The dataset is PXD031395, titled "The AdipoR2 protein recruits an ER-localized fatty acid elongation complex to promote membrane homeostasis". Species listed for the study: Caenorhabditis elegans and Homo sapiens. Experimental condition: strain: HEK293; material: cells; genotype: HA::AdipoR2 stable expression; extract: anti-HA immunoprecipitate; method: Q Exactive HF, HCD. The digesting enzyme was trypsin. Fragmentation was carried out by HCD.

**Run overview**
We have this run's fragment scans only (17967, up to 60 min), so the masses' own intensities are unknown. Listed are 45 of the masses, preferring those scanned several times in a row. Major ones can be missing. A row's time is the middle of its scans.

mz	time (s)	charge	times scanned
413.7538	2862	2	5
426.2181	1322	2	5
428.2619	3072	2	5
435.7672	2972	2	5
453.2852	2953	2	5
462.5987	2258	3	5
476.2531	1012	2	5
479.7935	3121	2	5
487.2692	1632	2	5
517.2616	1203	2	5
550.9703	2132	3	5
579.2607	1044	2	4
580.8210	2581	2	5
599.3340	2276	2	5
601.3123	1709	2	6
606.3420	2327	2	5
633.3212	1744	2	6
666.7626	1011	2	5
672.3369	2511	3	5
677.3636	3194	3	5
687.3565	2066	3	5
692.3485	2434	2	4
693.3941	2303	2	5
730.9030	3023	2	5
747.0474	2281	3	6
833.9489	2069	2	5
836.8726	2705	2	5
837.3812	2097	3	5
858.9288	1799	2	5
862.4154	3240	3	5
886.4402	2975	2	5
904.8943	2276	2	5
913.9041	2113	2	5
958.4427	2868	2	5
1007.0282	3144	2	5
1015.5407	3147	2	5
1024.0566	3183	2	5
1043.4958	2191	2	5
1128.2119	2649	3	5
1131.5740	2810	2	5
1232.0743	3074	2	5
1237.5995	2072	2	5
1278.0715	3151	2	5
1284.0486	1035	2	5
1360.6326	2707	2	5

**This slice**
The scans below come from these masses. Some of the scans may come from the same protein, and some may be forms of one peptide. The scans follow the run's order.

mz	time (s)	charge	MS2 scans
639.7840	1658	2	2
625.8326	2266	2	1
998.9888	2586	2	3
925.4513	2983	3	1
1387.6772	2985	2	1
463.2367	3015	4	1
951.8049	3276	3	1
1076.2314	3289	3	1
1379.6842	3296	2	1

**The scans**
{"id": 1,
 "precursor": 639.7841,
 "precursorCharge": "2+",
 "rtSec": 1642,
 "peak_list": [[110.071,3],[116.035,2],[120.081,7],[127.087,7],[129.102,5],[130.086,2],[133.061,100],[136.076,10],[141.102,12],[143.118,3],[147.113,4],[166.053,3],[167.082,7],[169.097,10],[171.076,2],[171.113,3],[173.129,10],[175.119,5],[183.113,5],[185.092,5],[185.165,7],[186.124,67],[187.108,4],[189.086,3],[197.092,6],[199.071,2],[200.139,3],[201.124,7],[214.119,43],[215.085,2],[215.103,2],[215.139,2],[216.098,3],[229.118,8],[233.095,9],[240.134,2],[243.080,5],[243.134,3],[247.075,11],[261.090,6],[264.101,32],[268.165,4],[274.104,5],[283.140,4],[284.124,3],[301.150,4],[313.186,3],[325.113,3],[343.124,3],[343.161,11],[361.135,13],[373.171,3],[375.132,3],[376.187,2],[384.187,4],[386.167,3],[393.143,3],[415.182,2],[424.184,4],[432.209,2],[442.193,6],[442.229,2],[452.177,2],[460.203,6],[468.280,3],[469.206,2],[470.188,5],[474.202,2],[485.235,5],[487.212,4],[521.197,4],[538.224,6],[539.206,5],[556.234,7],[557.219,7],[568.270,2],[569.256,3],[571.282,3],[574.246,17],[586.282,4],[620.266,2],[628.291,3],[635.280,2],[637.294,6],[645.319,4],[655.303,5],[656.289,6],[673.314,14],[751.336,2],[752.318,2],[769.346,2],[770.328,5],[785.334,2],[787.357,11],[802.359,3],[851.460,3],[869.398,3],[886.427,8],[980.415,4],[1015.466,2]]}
Possible sequences:
- NVSTGDVNVEMN [confident, 99%]
Peak assignments:
ion	m/z
y1-NH3	116.04
y1	133.06
VS-H2O internal	169.10
ST-H2O internal	171.08
a2	186.12
VS internal	187.11
ST internal	189.09
b2-NH3	197.09
VE-CO internal	201.12
b2	214.12
DV internal	215.10
VE internal	229.12
EM-CO internal	233.10
EM-H2O internal	243.08
y2-NH3	247.08
EM internal	261.09
y2	264.10
TGD internal	274.10
b3-H2O	283.14
b3-NH3	284.12
b3	301.15
VNV internal	313.19
NVE internal	343.16
STGD internal	361.14
TGDV internal	373.17
y3-H2O	375.13
b4-H2O	384.19
GDVN internal	386.17
y3	393.14
b5-NH3	442.19
VNVE internal	442.23
y4-H2O	474.20
b6-H2O	556.23
b6-NH3	557.22
b6	574.25
a7	645.32
b7-H2O	655.30
b7-NH3	656.29
b7	673.31
b8-H2O	769.35
b8-NH3	770.33
b8	787.36
b9-NH3	869.40
b9	886.43
b10	1015.47

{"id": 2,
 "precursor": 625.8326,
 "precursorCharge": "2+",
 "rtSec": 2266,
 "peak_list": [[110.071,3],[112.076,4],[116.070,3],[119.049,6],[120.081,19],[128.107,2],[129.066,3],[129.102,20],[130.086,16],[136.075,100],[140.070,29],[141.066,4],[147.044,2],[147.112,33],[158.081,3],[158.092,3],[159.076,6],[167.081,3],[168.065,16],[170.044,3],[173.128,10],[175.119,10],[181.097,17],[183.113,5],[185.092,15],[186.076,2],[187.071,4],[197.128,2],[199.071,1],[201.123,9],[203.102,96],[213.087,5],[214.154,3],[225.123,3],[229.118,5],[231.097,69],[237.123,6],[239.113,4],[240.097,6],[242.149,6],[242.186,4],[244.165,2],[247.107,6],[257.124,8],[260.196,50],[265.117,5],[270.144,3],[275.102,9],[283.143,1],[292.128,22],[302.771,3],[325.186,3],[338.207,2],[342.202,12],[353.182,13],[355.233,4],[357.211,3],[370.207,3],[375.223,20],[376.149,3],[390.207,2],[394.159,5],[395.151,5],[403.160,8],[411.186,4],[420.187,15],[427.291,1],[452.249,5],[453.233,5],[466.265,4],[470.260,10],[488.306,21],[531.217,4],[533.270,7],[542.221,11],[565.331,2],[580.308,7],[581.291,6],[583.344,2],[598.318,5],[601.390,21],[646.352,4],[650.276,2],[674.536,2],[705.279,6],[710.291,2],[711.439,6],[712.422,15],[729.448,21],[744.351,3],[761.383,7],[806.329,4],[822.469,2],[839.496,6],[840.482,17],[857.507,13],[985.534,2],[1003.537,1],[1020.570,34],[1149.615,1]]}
Possible sequences:
- TEYQQLLDIK [confident, 99%]
Peak assignments:
ion	m/z
y1-H2O	129.10
y1-NH3	130.09
immonium Y	136.08
y1	147.11
LD-CO internal	201.12
a2	203.10
b2-H2O	213.09
QL-CO internal	214.15
LD internal	229.12
b2	231.10
QL internal	242.15
y2-H2O	242.19
QQ internal	257.12
y2	260.20
YQ internal	292.13
LLD internal	342.20
QLL internal	355.23
y3-H2O	357.21
QQL internal	370.21
y3	375.22
b3-H2O	376.15
b3	394.16
YQQ internal	420.19
QLLD internal	470.26
y4	488.31
YQQL internal	533.27
y5	601.39
b5	650.28
y6-H2O	711.44
y6-NH3	712.42
y6	729.45
y7-H2O	839.50
y7-NH3	840.48
y7	857.51
y8-NH3	1003.54
y8	1020.57
y9	1149.62

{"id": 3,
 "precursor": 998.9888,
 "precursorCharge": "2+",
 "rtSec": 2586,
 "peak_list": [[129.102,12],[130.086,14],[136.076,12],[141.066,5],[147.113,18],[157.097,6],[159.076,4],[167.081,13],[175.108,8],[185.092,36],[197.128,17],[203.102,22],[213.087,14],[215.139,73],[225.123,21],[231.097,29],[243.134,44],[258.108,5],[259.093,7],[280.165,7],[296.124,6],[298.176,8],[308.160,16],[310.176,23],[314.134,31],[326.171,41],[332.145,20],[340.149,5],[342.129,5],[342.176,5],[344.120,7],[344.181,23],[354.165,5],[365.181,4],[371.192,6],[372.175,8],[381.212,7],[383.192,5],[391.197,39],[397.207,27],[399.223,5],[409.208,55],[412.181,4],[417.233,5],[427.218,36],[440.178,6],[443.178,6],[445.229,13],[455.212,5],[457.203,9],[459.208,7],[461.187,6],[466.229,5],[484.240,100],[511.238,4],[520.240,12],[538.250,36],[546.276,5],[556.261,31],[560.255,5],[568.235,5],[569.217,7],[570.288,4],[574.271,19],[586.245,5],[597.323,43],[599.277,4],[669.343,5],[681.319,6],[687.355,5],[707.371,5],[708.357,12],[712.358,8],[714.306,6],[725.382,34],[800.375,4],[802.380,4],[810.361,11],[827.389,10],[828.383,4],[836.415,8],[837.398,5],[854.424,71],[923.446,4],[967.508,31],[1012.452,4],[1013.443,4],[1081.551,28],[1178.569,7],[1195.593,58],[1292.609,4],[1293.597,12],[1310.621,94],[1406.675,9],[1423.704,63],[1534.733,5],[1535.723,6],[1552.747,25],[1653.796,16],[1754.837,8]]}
Possible sequences:
- ELTTEIDNNIEQISSYK [confident, 99%]
Peak assignments:
ion	m/z
y1-H2O	129.10
y1-NH3	130.09
immonium Y	136.08
y1	147.11
TT-CO internal	175.11
TT-H2O internal	185.09
TT internal	203.10
TE-H2O internal	213.09
a2	215.14
b2-H2O	225.12
TE internal	231.10
b2	243.13
EQ internal	258.11
y2	310.18
TTE-H2O internal	314.13
b3-H2O	326.17
TTE internal	332.15
NNI internal	342.18
DNN internal	344.12
b3	344.18
IEQ internal	371.19
y3	397.21
a4	417.23
b4-H2O	427.22
b4	445.23
IDNN internal	457.20
TEID internal	459.21
y4-H2O	466.23
y4	484.24
a5	546.28
b5-H2O	556.26
b5	574.27
y5	597.32
b6-H2O	669.34
b6	687.36
y6-H2O	707.37
y6-NH3	708.36
y12++	712.36
y6	725.38
b7	802.38
y7-H2O	836.42
y7-NH3	837.40
y7	854.42
y8	967.51
b9-H2O	1012.45
b9-NH3	1013.44
y9	1081.55
y10-NH3	1178.57
y10	1195.59
y11-H2O	1292.61
y11-NH3	1293.60
y11	1310.62
y12-NH3	1406.68
y12	1423.70
y13-H2O	1534.73
y13-NH3	1535.72
y13	1552.75
y14	1653.80
y15	1754.84

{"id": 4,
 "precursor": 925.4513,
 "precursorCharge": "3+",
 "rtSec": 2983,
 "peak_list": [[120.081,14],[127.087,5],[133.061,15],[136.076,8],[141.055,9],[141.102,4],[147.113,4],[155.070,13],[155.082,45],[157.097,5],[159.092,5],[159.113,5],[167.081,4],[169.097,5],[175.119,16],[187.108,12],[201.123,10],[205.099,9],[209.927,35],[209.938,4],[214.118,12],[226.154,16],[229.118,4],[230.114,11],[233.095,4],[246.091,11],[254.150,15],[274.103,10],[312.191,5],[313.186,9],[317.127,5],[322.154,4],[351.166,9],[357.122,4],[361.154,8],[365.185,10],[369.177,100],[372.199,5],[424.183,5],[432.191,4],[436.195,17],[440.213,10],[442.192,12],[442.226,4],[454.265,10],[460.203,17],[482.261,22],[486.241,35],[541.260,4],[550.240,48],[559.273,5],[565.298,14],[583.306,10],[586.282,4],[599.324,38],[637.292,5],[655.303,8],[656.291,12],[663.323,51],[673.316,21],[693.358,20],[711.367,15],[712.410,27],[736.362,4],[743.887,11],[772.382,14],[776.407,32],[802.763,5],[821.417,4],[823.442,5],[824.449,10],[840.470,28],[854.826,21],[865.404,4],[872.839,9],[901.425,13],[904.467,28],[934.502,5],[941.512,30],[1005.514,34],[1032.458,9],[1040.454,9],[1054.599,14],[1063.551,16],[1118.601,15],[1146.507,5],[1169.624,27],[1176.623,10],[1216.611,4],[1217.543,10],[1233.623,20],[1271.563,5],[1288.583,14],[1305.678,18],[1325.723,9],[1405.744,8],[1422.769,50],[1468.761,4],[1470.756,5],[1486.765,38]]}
Possible sequences:
- VSTGDVNVEMNAAPGVDLTQLLNNM[Oxidation]R [confident, 99%]
Peak assignments:
ion	m/z
a2	159.11
b2-H2O	169.10
y1	175.12
b2	187.11
PGV internal	254.15
TGD internal	274.10
VNV internal	313.19
MNA internal	317.13
y2	322.15
PGVD internal	369.18
y3-CH4SO	372.20
y3	436.20
b5-H2O	442.19
VNVE internal	442.23
b5	460.20
PGVDL internal	482.26
y4-CH4SO	486.24
b6-H2O	541.26
y4	550.24
b6	559.27
PGVDLT internal	583.31
y5-CH4SO	599.32
b7-H2O	655.30
b7-NH3	656.29
y5	663.32
b7	673.32
y6-CH4SO	712.41
y13++	743.89
b8	772.38
y6	776.41
y7-CH4SO	840.47
b9	901.43
y7	904.47
y8-CH4SO	941.51
y8	1005.51
b10	1032.46
y9-CH4SO	1054.60
y9	1118.60
b11	1146.51
y10-CH4SO	1169.62
b12	1217.54
y10	1233.62
b13-NH3	1271.56
b13	1288.58
y12-CH4SO	1325.72
y13-CH4SO	1422.77
y13-H2O	1468.76
y13	1486.77

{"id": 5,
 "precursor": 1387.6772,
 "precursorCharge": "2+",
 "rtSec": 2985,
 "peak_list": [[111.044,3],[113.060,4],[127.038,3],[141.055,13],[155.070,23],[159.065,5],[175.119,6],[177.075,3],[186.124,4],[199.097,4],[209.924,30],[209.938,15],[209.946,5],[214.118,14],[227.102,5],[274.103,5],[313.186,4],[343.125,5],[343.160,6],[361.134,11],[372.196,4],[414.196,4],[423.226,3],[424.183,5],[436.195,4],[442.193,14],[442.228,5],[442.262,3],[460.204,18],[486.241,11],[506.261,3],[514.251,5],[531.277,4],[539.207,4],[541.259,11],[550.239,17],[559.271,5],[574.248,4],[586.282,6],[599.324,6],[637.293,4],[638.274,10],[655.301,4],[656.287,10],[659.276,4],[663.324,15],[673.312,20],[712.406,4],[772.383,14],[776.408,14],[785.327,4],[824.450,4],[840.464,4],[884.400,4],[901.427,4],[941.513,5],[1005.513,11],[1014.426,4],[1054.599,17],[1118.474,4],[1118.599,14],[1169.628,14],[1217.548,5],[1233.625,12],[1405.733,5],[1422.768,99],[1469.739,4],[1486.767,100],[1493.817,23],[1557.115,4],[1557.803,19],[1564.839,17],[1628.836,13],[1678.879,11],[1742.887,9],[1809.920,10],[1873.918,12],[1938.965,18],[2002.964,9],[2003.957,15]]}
Same neutral mass as scan 4, in a different charge state and at about the same time. Recurring here: scan 4's y3, y4, y5, y6, y8, y9, y10 and y13.
Possible sequences:
- VSTGDVNVEMNAAPGVDLTQLLNNM[Oxidation]R [confident, 99%]
Peak assignments:
ion	m/z
y1	175.12
VN-CO internal	186.12
VN internal	214.12
TGD internal	274.10
VNV internal	313.19
NVE internal	343.16
STGD internal	361.13
y3-CH4SO	372.20
y3	436.20
b5-H2O	442.19
VNVE internal	442.23
b5	460.20
y4-CH4SO	486.24
a6	531.28
b6-H2O	541.26
y4	550.24
b6	559.27
y5-CH4SO	599.32
b7-H2O	655.30
b7-NH3	656.29
y5	663.32
b7	673.31
y6-CH4SO	712.41
b8	772.38
y6	776.41
y7-CH4SO	840.46
b9-NH3	884.40
b9	901.43
y8-CH4SO	941.51
y8	1005.51
y9-CH4SO	1054.60
y9	1118.60
y10-CH4SO	1169.63
b12	1217.55
y10	1233.63
y13-CH4SO	1422.77
y13-NH3	1469.74
y13	1486.77
y14	1557.80
y15-CH4SO	1564.84
y15	1628.84
y16-CH4SO	1678.88
y16	1742.89
y17-CH4SO	1809.92
y17	1873.92
y18-CH4SO	1938.97
y18	2002.96
y18 M+1	2003.96

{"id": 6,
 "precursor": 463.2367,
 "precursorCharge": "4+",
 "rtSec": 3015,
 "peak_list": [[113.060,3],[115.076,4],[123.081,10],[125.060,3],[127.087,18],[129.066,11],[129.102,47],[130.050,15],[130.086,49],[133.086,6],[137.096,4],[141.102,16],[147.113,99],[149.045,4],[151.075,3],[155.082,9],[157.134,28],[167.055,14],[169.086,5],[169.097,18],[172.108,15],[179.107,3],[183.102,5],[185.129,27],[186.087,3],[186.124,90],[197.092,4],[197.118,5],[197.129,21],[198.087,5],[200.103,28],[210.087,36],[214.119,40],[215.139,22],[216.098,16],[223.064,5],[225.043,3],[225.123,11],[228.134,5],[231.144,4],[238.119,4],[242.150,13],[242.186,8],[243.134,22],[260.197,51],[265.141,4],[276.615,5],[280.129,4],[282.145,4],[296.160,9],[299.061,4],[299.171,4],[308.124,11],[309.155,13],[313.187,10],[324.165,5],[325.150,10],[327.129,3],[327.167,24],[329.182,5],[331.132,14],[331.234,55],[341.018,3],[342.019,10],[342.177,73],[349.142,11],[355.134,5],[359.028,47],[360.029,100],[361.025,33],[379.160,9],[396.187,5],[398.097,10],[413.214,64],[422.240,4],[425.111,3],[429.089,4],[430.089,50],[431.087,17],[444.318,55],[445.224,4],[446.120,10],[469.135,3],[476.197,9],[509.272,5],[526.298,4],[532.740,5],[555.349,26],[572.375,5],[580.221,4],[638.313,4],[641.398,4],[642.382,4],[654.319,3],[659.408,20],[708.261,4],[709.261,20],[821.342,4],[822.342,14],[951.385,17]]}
Possible sequences:
- NVQALEIELQSQLALK plus an iron(III) ion in place of three protons (+52.911 Da), site not determined [fairly confident, 90%]
Peak assignments:
ion	m/z
y1-H2O	129.10
y1-NH3	130.09
y1	147.11
AL-CO internal	157.13
QA-CO internal	172.11
AL internal	185.13
a2	186.12
b2-NH3	197.09
QS-H2O internal	198.09
QA internal	200.10
b2	214.12
IE-CO internal	215.14
QS internal	216.10
IE-H2O internal	225.12
VQ internal	228.13
LQ internal	242.15
y2-H2O	242.19
IE internal	243.13
y2	260.20
VQA internal	299.17
QAL internal	313.19
b3-H2O	324.17
b3-NH3	325.15
LQS internal	329.18
y3	331.23
b3	342.18
b4-NH3	396.19
b4	413.21
y4	444.32
b5-NH3	509.27
b5	526.30
y5-NH3	555.35
y5	572.38
y6-H2O	641.40
y6-NH3	642.38
y6	659.41
b7	821.34

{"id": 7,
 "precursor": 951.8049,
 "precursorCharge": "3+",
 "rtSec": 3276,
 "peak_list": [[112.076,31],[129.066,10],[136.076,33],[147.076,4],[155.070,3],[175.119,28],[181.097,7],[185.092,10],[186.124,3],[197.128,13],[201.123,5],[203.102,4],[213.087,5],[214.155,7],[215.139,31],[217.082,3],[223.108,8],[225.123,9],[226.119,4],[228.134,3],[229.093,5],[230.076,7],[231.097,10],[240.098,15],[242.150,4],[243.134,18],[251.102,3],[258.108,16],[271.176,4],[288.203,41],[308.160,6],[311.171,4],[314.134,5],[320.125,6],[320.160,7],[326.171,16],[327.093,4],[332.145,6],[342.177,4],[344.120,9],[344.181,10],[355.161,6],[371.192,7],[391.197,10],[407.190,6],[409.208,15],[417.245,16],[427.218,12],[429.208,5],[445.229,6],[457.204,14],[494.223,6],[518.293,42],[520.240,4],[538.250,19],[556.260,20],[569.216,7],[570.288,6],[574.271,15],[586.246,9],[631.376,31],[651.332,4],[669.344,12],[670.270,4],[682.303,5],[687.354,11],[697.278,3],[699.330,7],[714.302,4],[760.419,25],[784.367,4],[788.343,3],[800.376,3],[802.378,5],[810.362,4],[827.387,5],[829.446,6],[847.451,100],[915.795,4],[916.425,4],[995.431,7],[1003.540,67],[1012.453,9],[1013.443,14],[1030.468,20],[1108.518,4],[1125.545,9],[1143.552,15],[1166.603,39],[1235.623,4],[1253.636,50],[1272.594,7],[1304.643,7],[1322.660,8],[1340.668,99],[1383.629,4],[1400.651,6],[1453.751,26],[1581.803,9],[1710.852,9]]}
Compared with scan 3, the neutral mass is about 856.43 Da heavier. The peaks in common include scan 3's b2, b3, b4, b5, b6 and b7. Moved by the same mass: that scan's y1 to 1003.54 (y8 here), y2 to 1166.60 (y9 here), y3 to 1253.64 (y10 here), y4 to 1340.67 (y11 here), y5 to 1453.75 (y12 here).
Possible sequences:
- ELTTEIDNNIEQISSYK[Formyl]SEITELR [fairly confident, 90%]
Peak assignments:
ion	m/z
immonium Y	136.08
y1	175.12
TT-H2O internal	185.09
IS internal	201.12
TT internal	203.10
TE-H2O internal	213.09
QI-CO internal	214.16
a2	215.14
SE internal	217.08
SY-CO internal	223.11
b2-H2O	225.12
NI internal	228.13
NN internal	229.09
DN internal	230.08
TE internal	231.10
EQ-H2O internal	240.10
QI internal	242.15
b2	243.13
SY internal	251.10
EQ internal	258.11
y2-NH3	271.18
y2	288.20
TTE-H2O internal	314.13
YK[Formyl] internal	320.16
b3-H2O	326.17
TTE internal	332.15
NNI internal	342.18
DNN internal	344.12
b3	344.18
IEQ internal	371.19
SYK[Formyl] internal	407.19
y3	417.25
b4-H2O	427.22
b4	445.23
IDNN internal	457.20
SSYK[Formyl] internal	494.22
y4	518.29
b5-H2O	556.26
b5	574.27
y5	631.38
b6-H2O	669.34
b6	687.35
y6	760.42
b7-H2O	784.37
b7	802.38
y7-H2O	829.45
y7	847.45
b8	916.43
y8	1003.54
b9-H2O	1012.45
b9-NH3	1013.44
b9	1030.47
b10-H2O	1125.55
b10	1143.55
y9	1166.60
y10-H2O	1235.62
y10	1253.64
b11	1272.59
y11-H2O	1322.66
y11	1340.67
b12-NH3	1383.63
b12	1400.65
y12	1453.75
y13	1581.80
y14	1710.85

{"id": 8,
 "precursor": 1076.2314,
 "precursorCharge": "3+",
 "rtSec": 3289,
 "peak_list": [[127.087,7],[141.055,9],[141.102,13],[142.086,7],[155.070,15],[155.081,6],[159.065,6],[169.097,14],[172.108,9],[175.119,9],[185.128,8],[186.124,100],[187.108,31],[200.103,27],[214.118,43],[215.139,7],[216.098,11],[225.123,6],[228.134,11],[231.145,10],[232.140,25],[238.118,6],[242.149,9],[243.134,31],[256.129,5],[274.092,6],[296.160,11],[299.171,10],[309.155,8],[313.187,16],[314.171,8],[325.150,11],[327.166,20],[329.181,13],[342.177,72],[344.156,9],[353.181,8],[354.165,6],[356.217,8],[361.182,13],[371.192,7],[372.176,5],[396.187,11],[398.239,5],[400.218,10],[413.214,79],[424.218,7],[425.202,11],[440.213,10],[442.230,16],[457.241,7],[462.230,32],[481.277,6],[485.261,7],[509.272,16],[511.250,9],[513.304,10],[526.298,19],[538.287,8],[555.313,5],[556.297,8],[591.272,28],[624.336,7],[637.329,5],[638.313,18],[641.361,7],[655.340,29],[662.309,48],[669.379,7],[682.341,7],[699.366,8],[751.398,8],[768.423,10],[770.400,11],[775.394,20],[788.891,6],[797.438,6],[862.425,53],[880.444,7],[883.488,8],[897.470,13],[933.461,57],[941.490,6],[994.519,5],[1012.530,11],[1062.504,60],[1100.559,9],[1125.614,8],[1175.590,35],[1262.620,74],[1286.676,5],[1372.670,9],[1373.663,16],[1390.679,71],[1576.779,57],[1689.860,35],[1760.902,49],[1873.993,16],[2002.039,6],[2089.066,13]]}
Compared with scan 6, the neutral mass is about 1376.75 Da heavier. The peaks in common include that scan's b2, b3, b4 and b5.
Possible sequences:
- NVQALEIELQSQLALK[Carboxymethyl]QSLEASLAETEGR [leaning, 75%]
Peak assignments:
ion	m/z
QA-CO internal	172.11
y1	175.12
AL internal	185.13
a2	186.12
QA internal	200.10
b2	214.12
LE-CO internal	215.14
QS internal	216.10
LE-H2O internal	225.12
VQ internal	228.13
y2	232.14
LQ internal	242.15
LE internal	243.13
ALE-H2O internal	296.16
VQA internal	299.17
QAL internal	313.19
ALE internal	314.17
b3-NH3	325.15
LQS internal	329.18
b3	342.18
y3-NH3	344.16
ELQ-H2O internal	353.18
EIE-H2O internal	354.17
LEI internal	356.22
y3	361.18
ELQ internal	371.19
EIE internal	372.18
b4-NH3	396.19
SQLA internal	400.22
b4	413.21
QALE internal	442.23
LQSQ internal	457.24
y4	462.23
LEIE internal	485.26
b5-NH3	509.27
b5	526.30
y5	591.27
b6-H2O	637.33
b6-NH3	638.31
b6	655.34
y6	662.31
b7-NH3	751.40
b7	768.42
y7	775.39
y14++	788.89
y8	862.43
b8-NH3	880.44
b8	897.47
y9	933.46
y10	1062.50
y20-NH3++	1100.56
y11	1175.59
y12	1262.62
y23++	1286.68
y13-H2O	1372.67
y13-NH3	1373.66
y13	1390.68
y14	1576.78
y15	1689.86
y16	1760.90
y17	1873.99
y18	2002.04
y19	2089.07

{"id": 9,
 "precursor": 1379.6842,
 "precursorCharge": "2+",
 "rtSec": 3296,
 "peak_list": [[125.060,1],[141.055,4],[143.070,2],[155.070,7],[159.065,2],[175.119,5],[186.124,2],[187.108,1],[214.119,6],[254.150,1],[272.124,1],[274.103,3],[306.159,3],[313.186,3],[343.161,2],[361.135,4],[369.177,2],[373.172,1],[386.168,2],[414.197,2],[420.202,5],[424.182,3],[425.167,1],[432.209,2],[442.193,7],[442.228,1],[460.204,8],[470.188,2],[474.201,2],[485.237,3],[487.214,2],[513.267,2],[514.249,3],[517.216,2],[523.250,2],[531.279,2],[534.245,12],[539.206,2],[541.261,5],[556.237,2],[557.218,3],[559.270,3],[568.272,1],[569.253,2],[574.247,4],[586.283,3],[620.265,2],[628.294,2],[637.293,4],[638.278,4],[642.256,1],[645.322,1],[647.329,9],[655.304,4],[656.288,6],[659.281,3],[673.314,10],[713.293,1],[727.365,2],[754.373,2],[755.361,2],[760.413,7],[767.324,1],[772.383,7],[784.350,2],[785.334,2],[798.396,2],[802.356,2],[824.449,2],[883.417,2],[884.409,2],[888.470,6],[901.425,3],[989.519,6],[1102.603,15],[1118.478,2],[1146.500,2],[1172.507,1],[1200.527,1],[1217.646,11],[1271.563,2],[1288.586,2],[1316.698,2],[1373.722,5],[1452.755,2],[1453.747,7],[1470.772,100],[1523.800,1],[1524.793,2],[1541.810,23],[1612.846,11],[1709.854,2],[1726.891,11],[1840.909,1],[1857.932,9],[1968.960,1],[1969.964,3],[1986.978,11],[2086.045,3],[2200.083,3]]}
Against scan 4, this peptide measures about 15.98 Da lighter. Shared peaks include that scan's b5, b6, b7, b8, b9, b11, b13 and y1. Moved by the same mass: scan 4's y6 to 760.41, y7 to 888.47, y8 to 989.52, y9 to 1102.60, y13 to 1470.77.
Possible sequences:
- VSTGDVNVEMNAAPGVDLTQLLNNMR [confident, 99%]
Peak assignments:
ion	m/z
y1	175.12
VN-CO internal	186.12
b2	187.11
VN internal	214.12
PGV internal	254.15
GDV internal	272.12
TGD internal	274.10
y2	306.16
VNV internal	313.19
NVE internal	343.16
STGD internal	361.14
PGVD internal	369.18
TGDV internal	373.17
GDVN internal	386.17
y3	420.20
a5	432.21
b5-H2O	442.19
VNVE internal	442.23
b5	460.20
NVEM internal	474.20
y4-NH3	517.22
a6	531.28
y4	534.25
b6-H2O	541.26
b6	559.27
a7	645.32
y5	647.33
b7-H2O	655.30
b7-NH3	656.29
b7	673.31
b8-H2O	754.37
b8-NH3	755.36
y6	760.41
b8	772.38
b9-H2O	883.42
y7	888.47
b9	901.43
y8	989.52
y9	1102.60
b11	1146.50
b12-NH3	1200.53
b13-NH3	1271.56
b13	1288.59
y11	1316.70
y12	1373.72
y13-H2O	1452.76
y13-NH3	1453.75
y13	1470.77
y14-H2O	1523.80
y14-NH3	1524.79
y14	1541.81
y15	1612.85
y16-NH3	1709.85
y16	1726.89
y17-NH3	1840.91
y17	1857.93
y18-H2O	1968.96
y18-H2O M+1	1969.96
y18	1986.98
y19	2086.05
y20	2200.08

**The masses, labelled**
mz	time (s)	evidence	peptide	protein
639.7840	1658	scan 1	NVSTGDVNVEMN	KRT10 (or a close relative), a contaminant
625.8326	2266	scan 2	TEYQQLLDIK	KRT10 (or a close relative), a contaminant
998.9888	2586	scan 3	ELTTEIDNNIEQISSYK	KRT10 (or a close relative), a contaminant
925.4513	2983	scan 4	VSTGDVNVEMNAAPGVDLTQLLNNM[Oxidation]R	KRT10 (or a close relative), a contaminant
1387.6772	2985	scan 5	VSTGDVNVEMNAAPGVDLTQLLNNM[Oxidation]R	KRT10 (or a close relative), a contaminant
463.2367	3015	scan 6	NVQALEIELQSQLALK + an iron(III) ion in place of three protons (+52.911 Da) (site open)	KRT10 (or a close relative), a contaminant
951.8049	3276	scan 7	ELTTEIDNNIEQISSYK[Formyl]SEITELR	KRT10 (or a close relative), a contaminant
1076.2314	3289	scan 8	NVQALEIELQSQLALK[Carboxymethyl]QSLEASLAETEGR (uncertain)	KRT10 (or a close relative), a contaminant, if the peptide is right
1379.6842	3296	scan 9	VSTGDVNVEMNAAPGVDLTQLLNNMR	KRT10 (or a close relative), a contaminant

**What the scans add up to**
- Scans 1, 2, 3, 4, 5, 6, 7 and 9: 6 peptides of Keratin, type I cytoskeletal 10 (KRT10, P13645), a common contaminant. These scans cover residues 296-322, 346-369, 371-386 and 430-439 of its 584 residues. Scan 8 may belong here too.